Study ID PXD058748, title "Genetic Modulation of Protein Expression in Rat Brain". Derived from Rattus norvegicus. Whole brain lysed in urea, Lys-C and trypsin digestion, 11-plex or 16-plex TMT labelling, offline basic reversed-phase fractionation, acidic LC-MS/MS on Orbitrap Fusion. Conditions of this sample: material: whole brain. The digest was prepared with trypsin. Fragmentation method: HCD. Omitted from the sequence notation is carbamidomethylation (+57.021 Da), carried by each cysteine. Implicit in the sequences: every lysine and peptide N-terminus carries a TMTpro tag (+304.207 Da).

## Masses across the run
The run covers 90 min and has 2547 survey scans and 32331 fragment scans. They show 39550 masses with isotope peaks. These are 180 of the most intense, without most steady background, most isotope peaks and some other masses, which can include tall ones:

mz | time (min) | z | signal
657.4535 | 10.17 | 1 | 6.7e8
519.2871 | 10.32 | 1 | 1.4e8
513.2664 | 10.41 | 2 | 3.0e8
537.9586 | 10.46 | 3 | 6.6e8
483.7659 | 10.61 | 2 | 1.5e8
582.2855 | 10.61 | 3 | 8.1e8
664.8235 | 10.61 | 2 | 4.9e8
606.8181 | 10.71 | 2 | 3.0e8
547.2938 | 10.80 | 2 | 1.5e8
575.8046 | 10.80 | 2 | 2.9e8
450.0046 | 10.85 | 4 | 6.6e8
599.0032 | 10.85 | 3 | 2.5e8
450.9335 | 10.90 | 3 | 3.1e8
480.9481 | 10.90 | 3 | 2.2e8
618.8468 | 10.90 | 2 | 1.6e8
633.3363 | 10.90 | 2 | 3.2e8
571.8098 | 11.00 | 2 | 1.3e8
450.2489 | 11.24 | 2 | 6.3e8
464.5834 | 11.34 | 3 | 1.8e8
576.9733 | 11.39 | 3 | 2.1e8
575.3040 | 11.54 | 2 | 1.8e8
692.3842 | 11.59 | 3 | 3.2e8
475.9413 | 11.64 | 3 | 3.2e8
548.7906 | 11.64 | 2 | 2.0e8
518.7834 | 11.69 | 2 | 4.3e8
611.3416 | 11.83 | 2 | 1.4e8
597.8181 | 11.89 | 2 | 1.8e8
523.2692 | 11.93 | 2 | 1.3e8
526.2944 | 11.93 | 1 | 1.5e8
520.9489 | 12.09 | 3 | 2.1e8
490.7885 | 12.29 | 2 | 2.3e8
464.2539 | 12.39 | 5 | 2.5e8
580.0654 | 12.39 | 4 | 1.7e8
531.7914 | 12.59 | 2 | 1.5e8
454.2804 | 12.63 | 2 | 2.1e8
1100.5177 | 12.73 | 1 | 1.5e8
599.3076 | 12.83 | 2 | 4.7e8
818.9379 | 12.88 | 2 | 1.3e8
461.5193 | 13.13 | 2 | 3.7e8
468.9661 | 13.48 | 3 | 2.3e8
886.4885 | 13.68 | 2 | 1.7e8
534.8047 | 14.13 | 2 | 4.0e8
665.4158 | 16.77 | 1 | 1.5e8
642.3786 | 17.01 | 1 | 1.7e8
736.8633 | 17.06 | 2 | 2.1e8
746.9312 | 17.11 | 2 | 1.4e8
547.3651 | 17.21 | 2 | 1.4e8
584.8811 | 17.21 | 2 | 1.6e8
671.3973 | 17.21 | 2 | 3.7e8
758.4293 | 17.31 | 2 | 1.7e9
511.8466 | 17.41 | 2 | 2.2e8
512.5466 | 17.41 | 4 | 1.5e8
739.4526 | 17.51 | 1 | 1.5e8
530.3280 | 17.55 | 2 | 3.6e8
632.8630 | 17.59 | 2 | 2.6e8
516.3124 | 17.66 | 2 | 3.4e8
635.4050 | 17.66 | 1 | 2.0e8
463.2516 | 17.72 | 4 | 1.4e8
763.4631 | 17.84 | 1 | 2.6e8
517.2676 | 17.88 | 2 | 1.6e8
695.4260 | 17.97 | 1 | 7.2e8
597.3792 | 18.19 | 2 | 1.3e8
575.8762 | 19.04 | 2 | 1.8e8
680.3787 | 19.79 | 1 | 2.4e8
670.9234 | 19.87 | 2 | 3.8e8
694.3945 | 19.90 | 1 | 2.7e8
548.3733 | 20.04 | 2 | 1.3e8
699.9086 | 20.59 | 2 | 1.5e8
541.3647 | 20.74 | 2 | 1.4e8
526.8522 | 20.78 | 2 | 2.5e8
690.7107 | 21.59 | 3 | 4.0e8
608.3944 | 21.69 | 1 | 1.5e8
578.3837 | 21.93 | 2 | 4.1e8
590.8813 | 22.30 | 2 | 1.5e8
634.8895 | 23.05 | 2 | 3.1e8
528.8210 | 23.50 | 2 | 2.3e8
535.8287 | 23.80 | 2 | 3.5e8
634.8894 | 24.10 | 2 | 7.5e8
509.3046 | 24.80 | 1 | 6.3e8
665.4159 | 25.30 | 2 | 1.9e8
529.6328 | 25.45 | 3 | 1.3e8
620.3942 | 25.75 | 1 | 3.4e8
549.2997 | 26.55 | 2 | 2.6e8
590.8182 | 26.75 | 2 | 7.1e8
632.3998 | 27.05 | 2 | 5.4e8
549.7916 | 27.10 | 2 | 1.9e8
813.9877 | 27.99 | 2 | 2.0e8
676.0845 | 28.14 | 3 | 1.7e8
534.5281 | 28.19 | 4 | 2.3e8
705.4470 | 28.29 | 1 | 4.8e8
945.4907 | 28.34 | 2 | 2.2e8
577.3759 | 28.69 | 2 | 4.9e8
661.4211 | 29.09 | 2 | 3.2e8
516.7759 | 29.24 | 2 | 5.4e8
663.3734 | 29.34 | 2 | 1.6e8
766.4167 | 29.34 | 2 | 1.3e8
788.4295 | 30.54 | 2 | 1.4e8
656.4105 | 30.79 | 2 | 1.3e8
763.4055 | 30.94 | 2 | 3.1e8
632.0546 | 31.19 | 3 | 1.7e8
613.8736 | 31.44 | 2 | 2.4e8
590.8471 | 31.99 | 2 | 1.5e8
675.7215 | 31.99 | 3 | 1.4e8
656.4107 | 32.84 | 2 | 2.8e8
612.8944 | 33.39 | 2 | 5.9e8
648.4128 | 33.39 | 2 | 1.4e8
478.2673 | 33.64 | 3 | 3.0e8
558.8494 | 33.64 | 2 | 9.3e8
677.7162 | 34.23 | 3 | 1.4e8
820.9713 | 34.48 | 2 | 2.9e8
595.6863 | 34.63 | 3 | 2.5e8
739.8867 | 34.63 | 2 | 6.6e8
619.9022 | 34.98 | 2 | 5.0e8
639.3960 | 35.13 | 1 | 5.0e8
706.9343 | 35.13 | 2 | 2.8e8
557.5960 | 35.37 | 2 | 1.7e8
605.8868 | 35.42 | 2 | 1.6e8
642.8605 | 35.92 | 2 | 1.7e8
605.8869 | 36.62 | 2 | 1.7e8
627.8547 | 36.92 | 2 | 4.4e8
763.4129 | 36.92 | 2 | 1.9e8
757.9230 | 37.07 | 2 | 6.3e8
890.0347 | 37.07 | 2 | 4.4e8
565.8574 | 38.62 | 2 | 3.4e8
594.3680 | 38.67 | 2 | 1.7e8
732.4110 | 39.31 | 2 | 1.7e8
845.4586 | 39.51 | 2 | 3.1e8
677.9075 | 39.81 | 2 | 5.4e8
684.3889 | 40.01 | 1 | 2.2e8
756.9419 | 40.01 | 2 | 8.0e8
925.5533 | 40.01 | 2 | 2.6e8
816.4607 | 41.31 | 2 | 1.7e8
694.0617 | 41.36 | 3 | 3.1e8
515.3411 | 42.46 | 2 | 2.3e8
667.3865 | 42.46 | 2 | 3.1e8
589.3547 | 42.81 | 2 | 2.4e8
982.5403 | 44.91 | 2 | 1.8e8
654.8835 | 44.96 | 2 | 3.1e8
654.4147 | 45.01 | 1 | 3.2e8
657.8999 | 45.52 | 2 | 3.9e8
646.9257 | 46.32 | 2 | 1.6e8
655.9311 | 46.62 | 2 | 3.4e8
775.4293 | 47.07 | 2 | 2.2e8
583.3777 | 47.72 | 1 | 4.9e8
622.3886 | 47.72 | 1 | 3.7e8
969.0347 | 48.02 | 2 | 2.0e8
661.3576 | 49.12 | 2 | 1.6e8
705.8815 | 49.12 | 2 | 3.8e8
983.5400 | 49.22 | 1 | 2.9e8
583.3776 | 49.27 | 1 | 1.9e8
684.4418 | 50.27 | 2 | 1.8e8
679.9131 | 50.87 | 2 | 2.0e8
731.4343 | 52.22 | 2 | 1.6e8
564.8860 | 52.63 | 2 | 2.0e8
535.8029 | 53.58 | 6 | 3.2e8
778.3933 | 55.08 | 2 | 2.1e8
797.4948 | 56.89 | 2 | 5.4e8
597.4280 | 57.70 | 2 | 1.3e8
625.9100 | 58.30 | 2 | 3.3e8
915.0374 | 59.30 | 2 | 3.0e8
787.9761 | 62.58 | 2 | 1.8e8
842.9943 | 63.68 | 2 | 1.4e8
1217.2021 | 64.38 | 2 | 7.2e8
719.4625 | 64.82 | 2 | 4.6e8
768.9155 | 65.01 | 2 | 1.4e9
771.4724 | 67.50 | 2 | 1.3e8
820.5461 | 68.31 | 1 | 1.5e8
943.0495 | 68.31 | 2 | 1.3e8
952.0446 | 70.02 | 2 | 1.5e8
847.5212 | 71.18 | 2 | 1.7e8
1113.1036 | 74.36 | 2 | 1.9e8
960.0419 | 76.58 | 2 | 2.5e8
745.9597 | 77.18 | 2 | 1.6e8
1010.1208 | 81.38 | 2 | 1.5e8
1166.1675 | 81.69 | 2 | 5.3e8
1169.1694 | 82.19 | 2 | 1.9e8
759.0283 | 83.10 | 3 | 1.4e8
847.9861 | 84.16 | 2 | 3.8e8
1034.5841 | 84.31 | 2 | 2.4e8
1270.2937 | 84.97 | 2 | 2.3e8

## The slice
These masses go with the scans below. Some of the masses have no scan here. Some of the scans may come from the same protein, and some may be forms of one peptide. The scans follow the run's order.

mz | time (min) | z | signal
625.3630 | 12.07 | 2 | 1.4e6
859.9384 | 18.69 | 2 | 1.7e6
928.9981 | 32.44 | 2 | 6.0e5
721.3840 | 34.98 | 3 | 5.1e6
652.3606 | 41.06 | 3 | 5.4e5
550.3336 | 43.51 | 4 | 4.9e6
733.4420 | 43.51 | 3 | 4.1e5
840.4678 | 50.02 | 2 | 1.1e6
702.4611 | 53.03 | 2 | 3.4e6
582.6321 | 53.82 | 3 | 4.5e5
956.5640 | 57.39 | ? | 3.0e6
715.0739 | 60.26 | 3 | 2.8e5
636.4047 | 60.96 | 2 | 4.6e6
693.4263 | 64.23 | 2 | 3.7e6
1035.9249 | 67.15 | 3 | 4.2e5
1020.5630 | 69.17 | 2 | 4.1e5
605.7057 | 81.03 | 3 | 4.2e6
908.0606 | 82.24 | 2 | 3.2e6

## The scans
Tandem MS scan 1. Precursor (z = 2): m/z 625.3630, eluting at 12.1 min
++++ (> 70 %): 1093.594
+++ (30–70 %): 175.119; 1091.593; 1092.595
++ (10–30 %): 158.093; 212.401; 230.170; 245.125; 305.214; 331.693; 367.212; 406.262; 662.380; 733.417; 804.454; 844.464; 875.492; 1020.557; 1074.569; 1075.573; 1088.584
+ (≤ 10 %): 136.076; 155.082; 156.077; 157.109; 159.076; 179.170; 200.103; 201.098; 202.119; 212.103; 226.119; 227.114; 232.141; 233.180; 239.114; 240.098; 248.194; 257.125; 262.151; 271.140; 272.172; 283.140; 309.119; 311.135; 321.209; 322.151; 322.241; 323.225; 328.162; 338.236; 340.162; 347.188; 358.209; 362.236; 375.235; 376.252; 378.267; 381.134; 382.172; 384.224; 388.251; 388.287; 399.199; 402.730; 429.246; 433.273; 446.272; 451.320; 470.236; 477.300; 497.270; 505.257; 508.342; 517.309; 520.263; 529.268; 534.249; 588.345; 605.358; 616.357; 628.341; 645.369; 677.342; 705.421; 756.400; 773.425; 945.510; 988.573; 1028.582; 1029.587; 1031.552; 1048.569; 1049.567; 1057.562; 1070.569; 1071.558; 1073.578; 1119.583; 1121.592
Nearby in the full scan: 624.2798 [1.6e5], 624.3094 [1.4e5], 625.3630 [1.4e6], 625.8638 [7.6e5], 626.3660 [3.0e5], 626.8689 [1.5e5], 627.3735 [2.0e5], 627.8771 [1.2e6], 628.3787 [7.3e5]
Fragment ions:
175.119: y1
262.151: y2
375.235: y3
446.272: y4
517.309: y5
588.345: y6
645.369: y7
773.425: y8
844.464: y9
406.262: b1
477.300: b2
605.358: b3
662.380: b4
733.417: b5
804.454: b6
875.492: b7
988.573: b8
157.109: y1-18
158.093: y1-17
245.125: y2-17
358.209: y3-17
429.246: y4-17
628.341: y7-17
756.400: y8-17
378.267: a1
705.421: a5
616.357: precursor-18^2
200.103: int. GAA
257.125: int. AQG
271.140: int. GAAA
328.162: int. AQGA
305.214: intact tag
Sequence: TAQGAAALSR
How sure: confident
From: Galactokinase (Galk1, A0A8I6ARU6)

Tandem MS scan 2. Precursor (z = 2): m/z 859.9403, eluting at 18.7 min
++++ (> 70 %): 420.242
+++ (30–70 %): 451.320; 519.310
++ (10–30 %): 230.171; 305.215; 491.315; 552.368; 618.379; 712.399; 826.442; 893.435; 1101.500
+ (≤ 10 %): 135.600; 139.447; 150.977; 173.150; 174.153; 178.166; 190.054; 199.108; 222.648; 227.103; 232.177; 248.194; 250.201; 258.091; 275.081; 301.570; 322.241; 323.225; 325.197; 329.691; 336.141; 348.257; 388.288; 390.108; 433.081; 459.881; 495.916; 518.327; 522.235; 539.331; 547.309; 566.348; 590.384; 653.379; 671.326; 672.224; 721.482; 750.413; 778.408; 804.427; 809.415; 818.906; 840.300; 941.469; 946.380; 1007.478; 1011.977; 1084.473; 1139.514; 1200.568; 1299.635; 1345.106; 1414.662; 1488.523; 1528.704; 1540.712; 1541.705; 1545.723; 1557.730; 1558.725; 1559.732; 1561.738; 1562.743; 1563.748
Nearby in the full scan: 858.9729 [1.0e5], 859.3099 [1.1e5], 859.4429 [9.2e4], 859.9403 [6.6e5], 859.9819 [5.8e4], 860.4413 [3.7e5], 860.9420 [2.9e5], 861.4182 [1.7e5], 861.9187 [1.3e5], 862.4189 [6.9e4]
Fragment ions:
451.320: y1
552.368: y2
712.399: y3
826.442: y4
941.469: y5
1101.500: y6
1200.568: y7
1299.635: y8
420.242: b1
519.310: b2
618.379: b3
778.408: b4
893.435: b5
1007.478: b6
809.415: y4-17
1084.473: y6-17
491.315: a2
590.384: a3
750.413: a4
275.081: int. NC
390.108: int. CDN
305.215: intact tag
Sequence: DVVCDNCTK
How sure: confident
From: Ubiquitin carboxyl-terminal hydrolase 30 (Usp30, D3ZPG5)

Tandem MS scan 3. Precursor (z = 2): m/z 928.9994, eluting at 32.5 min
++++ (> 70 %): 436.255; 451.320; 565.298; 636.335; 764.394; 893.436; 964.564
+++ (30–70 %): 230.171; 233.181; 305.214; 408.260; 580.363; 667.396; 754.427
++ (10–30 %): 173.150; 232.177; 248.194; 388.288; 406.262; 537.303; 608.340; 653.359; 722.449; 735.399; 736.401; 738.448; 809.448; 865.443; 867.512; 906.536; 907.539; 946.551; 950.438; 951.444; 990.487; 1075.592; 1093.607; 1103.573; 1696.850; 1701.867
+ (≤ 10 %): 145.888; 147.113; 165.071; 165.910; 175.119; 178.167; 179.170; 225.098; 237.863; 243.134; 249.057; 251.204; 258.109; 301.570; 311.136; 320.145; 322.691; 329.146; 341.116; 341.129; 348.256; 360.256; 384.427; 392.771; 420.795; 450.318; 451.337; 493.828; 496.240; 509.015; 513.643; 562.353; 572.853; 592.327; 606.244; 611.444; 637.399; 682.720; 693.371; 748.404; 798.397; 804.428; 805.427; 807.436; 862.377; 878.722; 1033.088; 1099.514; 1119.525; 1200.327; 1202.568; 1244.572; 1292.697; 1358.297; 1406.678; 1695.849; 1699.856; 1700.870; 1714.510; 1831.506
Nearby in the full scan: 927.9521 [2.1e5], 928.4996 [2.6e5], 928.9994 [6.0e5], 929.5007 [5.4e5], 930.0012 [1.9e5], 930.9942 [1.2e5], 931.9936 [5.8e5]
Fragment ions:
451.320: y1
580.363: y2
667.396: y3
754.427: y4
867.512: y5
964.564: y6
1093.607: y7
1292.697: y9
436.255: b1
565.298: b2
636.335: b3
764.394: b4
893.436: b5
990.487: b6
1103.573: b7
1406.678: b10
562.353: y2-18
946.551: y6-18
1075.592: y7-18
408.260: a1
537.303: a2
608.340: a3
736.401: a4
865.443: a5
258.109: int. QE
311.136: int. EAQ-18
329.146: int. EAQ
305.214: intact tag
Sequence: MEAQEPLSSEK
How sure: confident
From: BCL11 transcription factor A (Bcl11a, A0A0G2K4M7)

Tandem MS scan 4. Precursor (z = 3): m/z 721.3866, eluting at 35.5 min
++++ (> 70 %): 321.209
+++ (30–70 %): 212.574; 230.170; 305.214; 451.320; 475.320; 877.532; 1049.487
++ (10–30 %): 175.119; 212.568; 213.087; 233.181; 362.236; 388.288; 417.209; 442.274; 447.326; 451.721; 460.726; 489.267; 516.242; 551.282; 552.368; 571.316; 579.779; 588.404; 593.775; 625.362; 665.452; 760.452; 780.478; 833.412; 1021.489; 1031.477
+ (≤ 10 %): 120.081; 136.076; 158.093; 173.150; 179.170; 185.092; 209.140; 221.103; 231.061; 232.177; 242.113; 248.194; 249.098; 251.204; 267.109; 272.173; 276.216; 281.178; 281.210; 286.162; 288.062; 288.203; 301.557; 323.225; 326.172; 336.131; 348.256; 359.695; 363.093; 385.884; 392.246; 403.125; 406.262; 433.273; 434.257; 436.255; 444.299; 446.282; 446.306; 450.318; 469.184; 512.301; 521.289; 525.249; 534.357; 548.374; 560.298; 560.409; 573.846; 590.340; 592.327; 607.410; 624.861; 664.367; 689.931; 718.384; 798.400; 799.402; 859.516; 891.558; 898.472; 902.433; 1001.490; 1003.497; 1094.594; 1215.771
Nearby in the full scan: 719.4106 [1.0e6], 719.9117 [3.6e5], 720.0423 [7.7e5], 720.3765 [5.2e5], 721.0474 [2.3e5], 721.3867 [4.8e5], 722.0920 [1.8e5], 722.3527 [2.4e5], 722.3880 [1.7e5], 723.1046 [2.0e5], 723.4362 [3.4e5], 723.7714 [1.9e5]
Fragment ions:
451.320: y1
552.368: y2
665.452: y3
780.478: y4
877.532: y5
442.274: b1
571.316: b2
286.162: b2^2
718.384: b3
359.695: b3^2
833.412: b4
417.209: b4^2
460.726: b5^2
1049.487: b6
525.249: b6^2
593.775: b7^2
534.357: y2-18
859.516: y5-18
902.433: b5-18
451.721: b5-18^2
1031.477: b6-18
516.242: b6-18^2
1021.489: a6
326.172: int. PDL
120.081: imm(F)
305.214: intact tag
Sequence: HEFDSEHVPDLTK
How sure: confident
From: Rho GTPase activating protein 32 (Arhgap32, A0ABK0LN08)

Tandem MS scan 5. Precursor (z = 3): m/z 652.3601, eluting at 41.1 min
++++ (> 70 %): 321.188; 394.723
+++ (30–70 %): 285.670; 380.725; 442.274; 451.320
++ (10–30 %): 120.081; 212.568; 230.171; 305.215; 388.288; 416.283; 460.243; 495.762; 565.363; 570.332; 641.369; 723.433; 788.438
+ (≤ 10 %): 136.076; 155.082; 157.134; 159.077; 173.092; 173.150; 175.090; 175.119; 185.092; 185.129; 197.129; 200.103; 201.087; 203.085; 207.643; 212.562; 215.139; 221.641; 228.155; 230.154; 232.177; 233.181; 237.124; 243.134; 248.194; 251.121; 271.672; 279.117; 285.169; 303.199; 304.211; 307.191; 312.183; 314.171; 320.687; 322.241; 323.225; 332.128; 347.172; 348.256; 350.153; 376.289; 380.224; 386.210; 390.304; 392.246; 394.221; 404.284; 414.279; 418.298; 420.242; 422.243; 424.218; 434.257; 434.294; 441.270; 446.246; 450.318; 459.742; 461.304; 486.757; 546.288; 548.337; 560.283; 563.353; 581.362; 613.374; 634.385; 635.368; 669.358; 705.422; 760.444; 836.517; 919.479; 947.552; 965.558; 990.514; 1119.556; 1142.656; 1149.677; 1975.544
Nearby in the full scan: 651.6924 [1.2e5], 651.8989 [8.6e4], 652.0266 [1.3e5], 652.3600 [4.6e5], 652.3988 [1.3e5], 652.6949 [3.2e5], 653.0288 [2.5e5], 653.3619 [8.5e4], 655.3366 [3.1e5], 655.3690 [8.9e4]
Fragment ions:
451.320: y1
565.363: y2
723.433: y4
836.517: y5
965.558: y6
442.274: b1
221.641: b1^2
570.332: b2
285.670: b2^2
641.369: b3
321.188: b3^2
788.438: b4
394.723: b4^2
919.479: b5
460.243: b5^2
990.514: b6
495.762: b6^2
1119.556: b7
560.283: b7^2
434.294: y1-17
548.337: y2-17
634.385: y3-18
635.368: y3-17
705.422: y4-18
947.552: y6-18
312.183: b3-18^2
386.210: b4-17^2
486.757: b6-18^2
414.279: a1
613.374: a3
760.444: a4
157.134: int. LA-28
159.077: int. AS
173.092: int. AE-28
175.090: int. MA-28
185.129: int. LA
200.103: int. QA
201.087: int. AE
203.085: int. MA
215.139: int. EL-28
243.134: int. EL
251.121: int. FM-28
279.117: int. FM
314.171: int. AEL
332.128: int. MAE
347.172: int. QAF
350.153: int. AFM
120.081: imm(F)
305.215: intact tag
Sequence: HQAFMAELASNK
How sure: confident
From: Spectrin beta chain (Sptbn1, A6JQC5)

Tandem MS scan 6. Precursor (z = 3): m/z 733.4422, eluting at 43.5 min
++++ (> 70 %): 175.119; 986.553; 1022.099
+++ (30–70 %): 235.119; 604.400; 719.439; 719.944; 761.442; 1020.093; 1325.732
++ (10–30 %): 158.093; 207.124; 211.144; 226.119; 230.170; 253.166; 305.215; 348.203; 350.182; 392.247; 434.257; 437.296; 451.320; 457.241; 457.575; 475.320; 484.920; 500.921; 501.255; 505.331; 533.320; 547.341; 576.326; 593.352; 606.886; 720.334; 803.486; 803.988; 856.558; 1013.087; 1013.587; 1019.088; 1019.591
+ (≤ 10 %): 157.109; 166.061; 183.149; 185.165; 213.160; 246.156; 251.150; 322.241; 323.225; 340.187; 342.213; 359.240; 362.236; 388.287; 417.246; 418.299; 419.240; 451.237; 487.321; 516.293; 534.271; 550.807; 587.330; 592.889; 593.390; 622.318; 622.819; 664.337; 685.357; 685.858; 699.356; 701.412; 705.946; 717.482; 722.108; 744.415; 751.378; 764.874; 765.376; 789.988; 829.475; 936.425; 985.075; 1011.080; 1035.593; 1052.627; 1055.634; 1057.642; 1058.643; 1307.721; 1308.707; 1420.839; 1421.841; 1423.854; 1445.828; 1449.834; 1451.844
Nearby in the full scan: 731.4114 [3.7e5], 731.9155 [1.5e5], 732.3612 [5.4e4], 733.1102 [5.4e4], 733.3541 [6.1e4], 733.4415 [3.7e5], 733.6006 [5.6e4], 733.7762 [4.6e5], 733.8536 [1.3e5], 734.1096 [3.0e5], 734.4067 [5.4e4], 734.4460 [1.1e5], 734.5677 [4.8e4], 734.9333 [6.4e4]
Fragment ions:
175.119: y1
246.156: y2
359.240: y3
593.352: y5
761.442: y7
986.553: y9
1325.732: y12
392.247: b1
505.331: b2
604.400: b3
717.482: b4
437.296: b5^2
606.886: b8^2
719.439: b10^2
803.486: b12^2
157.109: y1-18
158.093: y1-17
342.213: y3-17
576.326: y5-17
744.415: y7-17
1307.721: y12-18
1308.707: y12-17
487.321: b2-18
856.558: b5-17
1420.839: b10-17
340.187: int. PLE
348.203: int. PHL
419.240: int. APHL
516.293: int. PAPHL
587.330: int. PAPHLA
305.215: intact tag
719.944: b10^2+i
803.988: b12^2+i
1421.841: b10-17+i
Sequence: SIVIRPLEPQPAPHLAR
How sure: confident
From: 116 kDa U5 small nuclear ribonucleoprotein component (Eftud2, F1LM66)

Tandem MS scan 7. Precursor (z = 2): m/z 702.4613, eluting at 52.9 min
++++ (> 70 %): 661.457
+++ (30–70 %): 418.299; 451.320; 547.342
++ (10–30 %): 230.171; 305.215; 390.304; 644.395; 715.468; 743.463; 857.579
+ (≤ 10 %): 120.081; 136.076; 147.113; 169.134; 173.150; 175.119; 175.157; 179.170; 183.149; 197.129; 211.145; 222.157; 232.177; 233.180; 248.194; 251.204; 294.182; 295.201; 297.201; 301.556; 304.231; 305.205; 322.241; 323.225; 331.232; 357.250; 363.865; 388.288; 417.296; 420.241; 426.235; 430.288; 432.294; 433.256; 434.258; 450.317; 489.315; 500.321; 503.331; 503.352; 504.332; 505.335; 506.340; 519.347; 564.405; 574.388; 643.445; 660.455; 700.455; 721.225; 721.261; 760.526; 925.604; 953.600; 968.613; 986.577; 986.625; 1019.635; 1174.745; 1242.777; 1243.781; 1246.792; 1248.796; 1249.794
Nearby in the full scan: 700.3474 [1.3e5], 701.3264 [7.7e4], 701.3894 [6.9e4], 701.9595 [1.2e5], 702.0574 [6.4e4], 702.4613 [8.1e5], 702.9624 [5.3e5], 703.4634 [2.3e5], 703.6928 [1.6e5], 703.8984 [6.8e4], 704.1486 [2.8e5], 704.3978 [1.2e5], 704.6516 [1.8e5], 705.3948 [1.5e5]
Fragment ions:
451.320: y1
564.405: y2
661.457: y3
760.526: y4
857.579: y5
986.625: y6
418.299: b1
547.342: b2
644.395: b3
743.463: b4
953.600: b6
643.445: y3-18
968.613: y6-18
390.304: a1
519.347: a2
715.468: a4
925.604: a6
169.134: int. PV-28
183.149: int. PL-28
197.129: int. PV
211.145: int. PL
294.182: int. PVP
305.215: intact tag
Sequence: LEPVPLK
How sure: confident
From: Protein flightless-1 homolog (Flii, Q5RKI5)

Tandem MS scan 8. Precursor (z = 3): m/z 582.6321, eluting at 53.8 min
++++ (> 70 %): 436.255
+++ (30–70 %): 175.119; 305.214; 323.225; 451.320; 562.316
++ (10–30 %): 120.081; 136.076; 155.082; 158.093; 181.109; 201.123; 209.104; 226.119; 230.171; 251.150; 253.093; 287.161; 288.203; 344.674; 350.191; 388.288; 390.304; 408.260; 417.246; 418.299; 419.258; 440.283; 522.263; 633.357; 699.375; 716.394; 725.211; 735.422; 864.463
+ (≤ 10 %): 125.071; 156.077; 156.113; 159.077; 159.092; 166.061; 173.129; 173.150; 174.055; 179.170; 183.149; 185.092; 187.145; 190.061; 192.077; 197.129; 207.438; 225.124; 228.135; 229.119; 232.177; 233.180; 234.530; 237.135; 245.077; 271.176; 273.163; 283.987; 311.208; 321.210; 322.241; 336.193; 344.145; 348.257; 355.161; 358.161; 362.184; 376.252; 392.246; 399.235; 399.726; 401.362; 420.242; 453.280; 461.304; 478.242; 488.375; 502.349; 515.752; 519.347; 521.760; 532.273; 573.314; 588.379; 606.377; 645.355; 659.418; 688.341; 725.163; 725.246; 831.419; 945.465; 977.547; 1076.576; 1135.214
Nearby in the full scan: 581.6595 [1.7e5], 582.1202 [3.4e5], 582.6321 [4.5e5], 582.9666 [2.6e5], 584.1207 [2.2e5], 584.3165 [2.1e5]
Fragment ions:
175.119: y1
288.203: y2
417.246: y3
532.273: y4
645.355: y5
716.394: y6
831.419: y7
945.465: y8
436.255: b1
573.314: b2
287.161: b2^2
688.341: b3
344.674: b3^2
515.752: b6^2
158.093: y1-17
271.176: y2-17
399.235: y3-18
350.191: y6-17^2
408.260: a1
358.161: int. LDE
305.214: intact tag
Sequence: MHDLNDALDELR
How sure: confident
From: Class E basic helix-loop-helix protein 22 (Bhlhe22, D4A287)

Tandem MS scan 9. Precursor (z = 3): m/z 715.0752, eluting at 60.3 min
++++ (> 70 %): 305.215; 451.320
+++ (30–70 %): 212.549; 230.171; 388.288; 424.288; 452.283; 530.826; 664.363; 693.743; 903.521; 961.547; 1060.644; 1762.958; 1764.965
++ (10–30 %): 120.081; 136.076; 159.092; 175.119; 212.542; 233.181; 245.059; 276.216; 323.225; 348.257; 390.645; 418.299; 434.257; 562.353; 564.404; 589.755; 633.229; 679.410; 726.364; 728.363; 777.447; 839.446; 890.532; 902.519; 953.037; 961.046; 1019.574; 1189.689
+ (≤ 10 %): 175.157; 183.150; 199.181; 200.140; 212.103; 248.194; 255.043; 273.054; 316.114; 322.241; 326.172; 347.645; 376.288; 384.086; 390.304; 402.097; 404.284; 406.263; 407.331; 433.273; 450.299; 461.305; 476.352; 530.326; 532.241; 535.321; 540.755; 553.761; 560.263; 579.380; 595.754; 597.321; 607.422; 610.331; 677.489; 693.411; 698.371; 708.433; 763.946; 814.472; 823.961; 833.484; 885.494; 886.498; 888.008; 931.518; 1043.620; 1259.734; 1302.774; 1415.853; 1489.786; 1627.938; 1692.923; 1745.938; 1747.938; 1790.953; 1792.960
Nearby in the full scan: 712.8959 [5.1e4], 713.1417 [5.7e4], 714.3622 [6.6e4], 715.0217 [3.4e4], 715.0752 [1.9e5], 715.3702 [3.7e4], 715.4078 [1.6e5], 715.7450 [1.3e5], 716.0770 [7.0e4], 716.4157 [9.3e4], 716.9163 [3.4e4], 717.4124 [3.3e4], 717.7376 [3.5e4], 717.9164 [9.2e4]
Fragment ions:
451.320: y1
607.422: y2
1060.644: y6
530.826: y6^2
1189.689: y7
1302.774: y8
1415.853: y9
708.433: y9^2
452.283: b1
728.363: b3
833.484: y4-17
1043.620: y6-17
763.946: y10-18^2
1627.938: y11-64
535.321: b2-64
664.363: b3-64
777.447: b4-64
890.532: b5-64
1019.574: b6-64
424.288: a1
693.743: precursor-64^3
610.331: int. PLNER
120.081: imm(F)
305.215: intact tag
Sequence: FM[Oxidation]ELLEPLNERK
How sure: confident
From: Spectrin beta chain (Sptbn1, A6JQC5)

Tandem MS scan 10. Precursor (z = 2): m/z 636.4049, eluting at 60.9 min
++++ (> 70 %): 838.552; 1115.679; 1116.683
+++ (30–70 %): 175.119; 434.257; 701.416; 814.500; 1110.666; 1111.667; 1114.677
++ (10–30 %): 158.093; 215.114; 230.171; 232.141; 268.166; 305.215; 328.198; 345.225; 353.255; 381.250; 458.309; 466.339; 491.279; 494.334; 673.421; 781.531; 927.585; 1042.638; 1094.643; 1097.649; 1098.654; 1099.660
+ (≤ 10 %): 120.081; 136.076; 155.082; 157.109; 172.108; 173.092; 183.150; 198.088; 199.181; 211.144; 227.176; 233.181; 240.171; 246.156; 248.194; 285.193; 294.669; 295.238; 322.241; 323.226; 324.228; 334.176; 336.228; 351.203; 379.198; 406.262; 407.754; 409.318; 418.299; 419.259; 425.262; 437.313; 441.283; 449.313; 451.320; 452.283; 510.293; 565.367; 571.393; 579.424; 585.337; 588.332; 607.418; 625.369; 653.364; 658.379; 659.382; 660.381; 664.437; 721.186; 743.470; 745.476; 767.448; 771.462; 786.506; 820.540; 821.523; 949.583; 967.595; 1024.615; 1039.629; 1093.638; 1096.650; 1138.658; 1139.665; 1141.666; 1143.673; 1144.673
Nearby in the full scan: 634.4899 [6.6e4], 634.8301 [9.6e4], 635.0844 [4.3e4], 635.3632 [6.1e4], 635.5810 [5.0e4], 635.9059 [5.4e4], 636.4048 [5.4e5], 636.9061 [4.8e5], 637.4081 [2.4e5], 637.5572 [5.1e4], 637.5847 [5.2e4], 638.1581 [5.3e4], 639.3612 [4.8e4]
Fragment ions:
175.119: y1
232.141: y2
345.225: y3
458.309: y4
571.393: y5
781.531: y7
838.552: y8
434.257: b1
491.279: b2
588.332: b3
701.416: b4
814.500: b5
927.585: b6
157.109: y1-18
158.093: y1-17
215.114: y2-17
328.198: y3-17
441.283: y4-17
821.523: y8-17
406.262: a1
673.421: a4
786.506: a5
268.166: int. GPL
324.228: int. PLL
381.250: int. GPLL
437.313: int. PLLI
607.418: int. PLLILG
305.215: intact tag
Sequence: EGPLLILGR
How sure: confident
From: Peptidylglycine alpha-amidating monooxygenase (Pam, P14925)

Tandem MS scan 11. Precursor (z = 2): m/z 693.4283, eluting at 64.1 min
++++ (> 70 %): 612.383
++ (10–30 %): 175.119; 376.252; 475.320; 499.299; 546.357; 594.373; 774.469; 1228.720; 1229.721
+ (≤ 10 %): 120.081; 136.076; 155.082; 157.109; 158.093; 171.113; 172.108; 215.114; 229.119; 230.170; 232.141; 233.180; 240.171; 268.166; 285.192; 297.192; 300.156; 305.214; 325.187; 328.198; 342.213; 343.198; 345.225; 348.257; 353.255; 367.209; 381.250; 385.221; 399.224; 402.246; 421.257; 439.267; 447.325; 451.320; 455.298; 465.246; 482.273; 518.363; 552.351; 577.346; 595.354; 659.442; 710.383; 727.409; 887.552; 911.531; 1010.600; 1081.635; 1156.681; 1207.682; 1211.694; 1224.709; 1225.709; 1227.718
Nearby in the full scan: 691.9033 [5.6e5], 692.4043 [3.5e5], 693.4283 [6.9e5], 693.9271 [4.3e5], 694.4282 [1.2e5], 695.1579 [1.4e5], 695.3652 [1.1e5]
Fragment ions:
175.119: y1
232.141: y2
345.225: y3
402.246: y4
499.299: y5
612.383: y6
727.409: y7
911.531: y9
1010.600: y10
376.252: b1
475.320: b2
546.357: b3
659.442: b4
774.469: b5
887.552: b6
157.109: y1-18
158.093: y1-17
215.114: y2-17
328.198: y3-17
385.221: y4-17
482.273: y5-17
595.354: y6-17
710.383: y7-17
348.257: a1
447.325: a2
518.363: a3
155.082: int. PG
171.113: int. VA
229.119: int. ID
268.166: int. LPG
300.156: int. AID
325.187: int. PGLG
381.250: int. LPGL
399.224: int. VAID
305.214: intact tag
Sequence: AVAIDLPGLGR
How sure: confident
From: Putative protein-lysine deacylase ABHD14B (Abhd14b, Q6DGG1)

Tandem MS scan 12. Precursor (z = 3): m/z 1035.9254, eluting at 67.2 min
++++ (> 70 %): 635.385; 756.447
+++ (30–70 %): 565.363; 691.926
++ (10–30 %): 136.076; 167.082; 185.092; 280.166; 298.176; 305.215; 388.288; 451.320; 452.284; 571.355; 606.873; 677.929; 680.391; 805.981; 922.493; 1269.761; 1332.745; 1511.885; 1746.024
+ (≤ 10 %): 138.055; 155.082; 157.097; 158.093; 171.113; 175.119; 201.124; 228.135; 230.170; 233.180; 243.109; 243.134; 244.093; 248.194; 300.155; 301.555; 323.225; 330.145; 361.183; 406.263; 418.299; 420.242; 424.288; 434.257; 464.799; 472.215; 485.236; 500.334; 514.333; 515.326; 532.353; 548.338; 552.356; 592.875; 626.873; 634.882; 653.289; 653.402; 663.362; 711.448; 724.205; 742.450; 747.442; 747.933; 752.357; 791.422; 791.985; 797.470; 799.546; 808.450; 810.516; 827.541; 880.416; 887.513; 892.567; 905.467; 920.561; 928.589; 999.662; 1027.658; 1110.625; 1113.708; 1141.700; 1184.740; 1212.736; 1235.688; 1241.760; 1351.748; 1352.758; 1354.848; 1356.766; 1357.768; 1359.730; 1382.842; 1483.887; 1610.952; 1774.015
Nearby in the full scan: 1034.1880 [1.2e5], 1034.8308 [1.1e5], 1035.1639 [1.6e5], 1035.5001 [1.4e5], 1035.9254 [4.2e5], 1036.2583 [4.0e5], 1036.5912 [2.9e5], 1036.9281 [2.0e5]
Fragment ions:
451.320: y1
565.363: y2
680.391: y3
808.450: y4
922.493: y5
1235.688: y8
1332.745: y9
532.353: b2
827.541: b5
928.589: b6
464.799: b6^2
1027.658: b7
514.333: b7^2
1141.700: b8
571.355: b8^2
1212.736: b9
606.873: b9^2
1269.761: b10
635.385: b10^2
1382.842: b11
691.926: b11^2
1511.885: b12
756.447: b12^2
1610.952: b13
805.981: b13^2
1774.015: b14
887.513: b14^2
548.338: y2-17
663.362: y3-17
791.422: y4-17
905.467: y5-17
1356.766: y22-18^2
515.326: b2-17
711.448: b4-17
810.516: b5-17
626.873: b10-17^2
747.442: b12-18^2
747.933: b12-17^2
797.470: b13-17^2
799.546: a5
999.662: a7
1113.708: a8
1184.740: a9
1241.760: a10
1354.848: a11
1483.887: a12
1746.024: a14
157.097: int. PS-28
167.082: int. PS-18
171.113: int. GL
185.092: int. PS
201.124: int. VT
228.135: int. LN
243.109: int. NQ
243.134: int. LE
244.093: int. QD
280.166: int. PSI-18
298.176: int. PSI
300.155: int. GLE
136.076: imm(Y)
305.215: intact tag
Sequence: ARPVVTVNAGLEVYPSILNQDNK
How sure: confident
From: Integrin subunit alpha V (Itgav, F1LZX9)

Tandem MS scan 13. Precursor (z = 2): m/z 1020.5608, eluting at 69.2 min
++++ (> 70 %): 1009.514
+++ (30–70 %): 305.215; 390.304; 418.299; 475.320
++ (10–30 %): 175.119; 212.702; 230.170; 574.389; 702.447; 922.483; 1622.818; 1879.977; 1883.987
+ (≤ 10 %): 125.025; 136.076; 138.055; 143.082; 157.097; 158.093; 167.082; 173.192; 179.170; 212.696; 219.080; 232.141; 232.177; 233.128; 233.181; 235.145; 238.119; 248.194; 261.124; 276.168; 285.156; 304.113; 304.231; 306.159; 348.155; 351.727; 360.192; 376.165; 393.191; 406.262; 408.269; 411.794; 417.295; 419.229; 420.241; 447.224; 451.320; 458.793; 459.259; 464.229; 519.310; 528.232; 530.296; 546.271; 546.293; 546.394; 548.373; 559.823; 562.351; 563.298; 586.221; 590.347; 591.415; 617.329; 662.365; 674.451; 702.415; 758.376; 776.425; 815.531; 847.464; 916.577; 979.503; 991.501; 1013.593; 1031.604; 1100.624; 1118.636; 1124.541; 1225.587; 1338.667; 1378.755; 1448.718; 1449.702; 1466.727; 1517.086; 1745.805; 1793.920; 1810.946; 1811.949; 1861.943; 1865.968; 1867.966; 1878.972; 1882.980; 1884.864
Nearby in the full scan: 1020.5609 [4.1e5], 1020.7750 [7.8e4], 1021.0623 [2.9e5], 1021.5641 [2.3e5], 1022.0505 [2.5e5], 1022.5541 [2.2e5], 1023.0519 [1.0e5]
Fragment ions:
175.119: y1
306.159: y2
393.191: y3
464.229: y4
563.298: y5
662.365: y6
922.483: y8
1009.514: y9
1124.541: y10
1225.587: y11
1338.667: y12
1466.727: y13
1622.818: y15
418.299: b1
475.320: b2
574.389: b3
702.447: b4
815.531: b5
916.577: b6
1031.604: b7
1118.636: b8
1378.755: b10
158.093: y1-17
376.165: y3-17
546.271: y5-17
991.501: y9-18
1448.718: y13-18
1449.702: y13-17
1013.593: b7-18
1100.624: b8-18
390.304: a1
546.394: a3
674.451: a4
157.097: int. GV
219.080: int. SM
233.128: int. PY-28
261.124: int. PY
285.156: int. GVQ
304.113: int. TDS
348.155: int. SPY
360.192: int. PYV
447.224: int. SPYV
459.259: int. PYVV
530.296: int. PYVVA
617.329: int. PYVVAS
136.076: imm(Y)
305.215: intact tag
Sequence: IGVQLTDSPYVVASMR
How sure: confident
From: Phosphoenolpyruvate carboxykinase [GTP], mitochondrial (Pck2, F1LQJ7)

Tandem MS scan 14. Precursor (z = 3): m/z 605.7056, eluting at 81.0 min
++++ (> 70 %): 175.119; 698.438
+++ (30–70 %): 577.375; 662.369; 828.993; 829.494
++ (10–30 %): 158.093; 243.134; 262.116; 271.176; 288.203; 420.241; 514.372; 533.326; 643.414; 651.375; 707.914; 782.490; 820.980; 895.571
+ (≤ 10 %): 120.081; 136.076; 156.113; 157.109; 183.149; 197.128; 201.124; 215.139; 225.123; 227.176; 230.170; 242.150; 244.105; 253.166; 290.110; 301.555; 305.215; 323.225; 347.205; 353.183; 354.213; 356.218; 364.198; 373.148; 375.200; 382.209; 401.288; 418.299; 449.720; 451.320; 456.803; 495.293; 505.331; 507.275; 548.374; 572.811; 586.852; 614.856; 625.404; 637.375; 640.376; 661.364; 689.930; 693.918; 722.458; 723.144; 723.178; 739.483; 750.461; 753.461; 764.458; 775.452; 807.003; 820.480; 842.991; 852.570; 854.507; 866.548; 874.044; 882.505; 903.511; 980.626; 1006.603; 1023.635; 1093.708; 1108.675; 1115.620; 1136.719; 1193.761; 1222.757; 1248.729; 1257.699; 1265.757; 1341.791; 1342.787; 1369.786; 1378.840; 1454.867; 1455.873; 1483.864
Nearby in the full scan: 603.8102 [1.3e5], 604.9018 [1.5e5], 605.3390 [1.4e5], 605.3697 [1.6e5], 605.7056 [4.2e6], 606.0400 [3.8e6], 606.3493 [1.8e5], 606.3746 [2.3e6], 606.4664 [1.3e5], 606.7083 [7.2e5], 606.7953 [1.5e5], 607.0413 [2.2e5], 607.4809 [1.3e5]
Fragment ions:
175.119: y1
288.203: y2
401.288: y3
514.372: y4
643.414: y5
456.803: y7^2
577.375: y9^2
698.438: y11^2
420.241: b1
533.326: b2
662.369: b3
775.452: b4
903.511: b5
586.852: b7^2
651.375: b8^2
707.914: b9^2
764.458: b10^2
157.109: y1-18
158.093: y1-17
271.176: y2-17
625.404: y5-18
782.490: y6-17
895.571: y7-17
1023.635: y8-17
1136.719: y9-17
1265.757: y10-17
1378.840: y11-17
689.930: y11-17^2
505.331: a2
215.139: int. IE-28
225.123: int. IE-18
227.176: int. LI
242.150: int. LQ
243.134: int. IE
356.218: int. IEL
305.215: intact tag
Sequence: DIELQIRELILR
How sure: confident
From: Dynamin-1-like protein (Dnm1l, O35303)

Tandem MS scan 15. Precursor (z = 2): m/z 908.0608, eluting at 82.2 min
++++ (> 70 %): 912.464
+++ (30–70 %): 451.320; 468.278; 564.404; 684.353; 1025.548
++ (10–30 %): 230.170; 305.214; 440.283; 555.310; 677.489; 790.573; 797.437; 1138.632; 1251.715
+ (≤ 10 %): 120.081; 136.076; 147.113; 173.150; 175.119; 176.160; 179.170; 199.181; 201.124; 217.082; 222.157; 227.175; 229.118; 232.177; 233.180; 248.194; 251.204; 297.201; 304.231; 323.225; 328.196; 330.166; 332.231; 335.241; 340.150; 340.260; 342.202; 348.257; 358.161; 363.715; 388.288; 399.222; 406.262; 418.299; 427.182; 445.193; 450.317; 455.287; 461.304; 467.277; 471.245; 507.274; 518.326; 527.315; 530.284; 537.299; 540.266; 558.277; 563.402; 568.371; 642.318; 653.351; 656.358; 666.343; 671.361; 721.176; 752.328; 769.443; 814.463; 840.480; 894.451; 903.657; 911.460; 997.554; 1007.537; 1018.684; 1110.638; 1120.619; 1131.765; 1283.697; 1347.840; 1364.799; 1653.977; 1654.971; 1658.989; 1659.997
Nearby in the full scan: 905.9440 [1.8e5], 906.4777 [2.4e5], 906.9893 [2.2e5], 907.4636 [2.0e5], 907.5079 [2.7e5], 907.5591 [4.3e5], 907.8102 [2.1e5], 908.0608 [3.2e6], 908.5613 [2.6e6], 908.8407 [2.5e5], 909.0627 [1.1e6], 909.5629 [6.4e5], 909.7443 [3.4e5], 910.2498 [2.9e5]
Fragment ions:
451.320: y1
564.404: y2
677.489: y3
790.573: y4
903.657: y5
1018.684: y6
1131.765: y7
1347.840: y9
468.278: b1
555.310: b2
684.353: b3
797.437: b4
912.464: b5
1025.548: b6
1138.632: b7
1251.715: b8
1364.799: b9
537.299: b2-18
666.343: b3-18
894.451: b5-18
1007.537: b6-18
1120.619: b7-18
440.283: a1
527.315: a2
656.358: a3
769.443: a4
997.554: a6
1110.638: a7
199.181: int. II-28
201.124: int. ID-28
217.082: int. SE
227.175: int. II
229.118: int. ID
330.166: int. SEI
340.150: int. EID-18
340.260: int. IIL
342.202: int. IDI
358.161: int. EID
445.193: int. SEID
455.287: int. IDII
471.245: int. EIDI
136.076: imm(Y)
305.214: intact tag
Sequence: YSEIDIILLK
How sure: confident
From: a variant or close relative of Transportin-1 (Tnpo1, F1LQP9)

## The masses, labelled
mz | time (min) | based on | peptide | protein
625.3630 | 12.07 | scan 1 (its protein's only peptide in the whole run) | TAQGAAALSR | Galk1 (rests on one peptide)
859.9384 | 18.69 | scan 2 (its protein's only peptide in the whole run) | DVVCDNCTK | Usp30 (rests on one peptide)
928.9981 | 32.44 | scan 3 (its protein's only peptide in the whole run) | MEAQEPLSSEK | Bcl11a (rests on one peptide)
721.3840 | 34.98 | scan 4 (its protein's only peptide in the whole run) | HEFDSEHVPDLTK | Arhgap32 (rests on one peptide)
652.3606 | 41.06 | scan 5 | HQAFMAELASNK | Sptbn1
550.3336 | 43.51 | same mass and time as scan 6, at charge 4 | SIVIRPLEPQPAPHLAR | Eftud2
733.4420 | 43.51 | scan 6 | SIVIRPLEPQPAPHLAR | Eftud2
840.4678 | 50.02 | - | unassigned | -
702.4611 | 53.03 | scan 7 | LEPVPLK | Flii
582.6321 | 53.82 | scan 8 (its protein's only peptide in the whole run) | MHDLNDALDELR | Bhlhe22 (rests on one peptide)
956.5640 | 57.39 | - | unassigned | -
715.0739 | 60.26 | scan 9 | FM[Oxidation]ELLEPLNERK | Sptbn1
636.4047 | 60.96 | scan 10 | EGPLLILGR | Pam
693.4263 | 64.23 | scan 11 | AVAIDLPGLGR | Abhd14b
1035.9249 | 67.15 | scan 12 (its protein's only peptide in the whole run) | ARPVVTVNAGLEVYPSILNQDNK | Itgav (rests on one peptide)
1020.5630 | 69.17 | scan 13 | IGVQLTDSPYVVASMR | Pck2
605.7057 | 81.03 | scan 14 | DIELQIRELILR | Dnm1l
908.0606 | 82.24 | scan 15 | YSEIDIILLK | a variant or close relative of Tnpo1

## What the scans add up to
- Scans 5 and 9: 2 peptides of Spectrin beta chain (Sptbn1, A6JQC5). These scans cover residues 1316-1327 and 1467-1478 of its 2363 residues.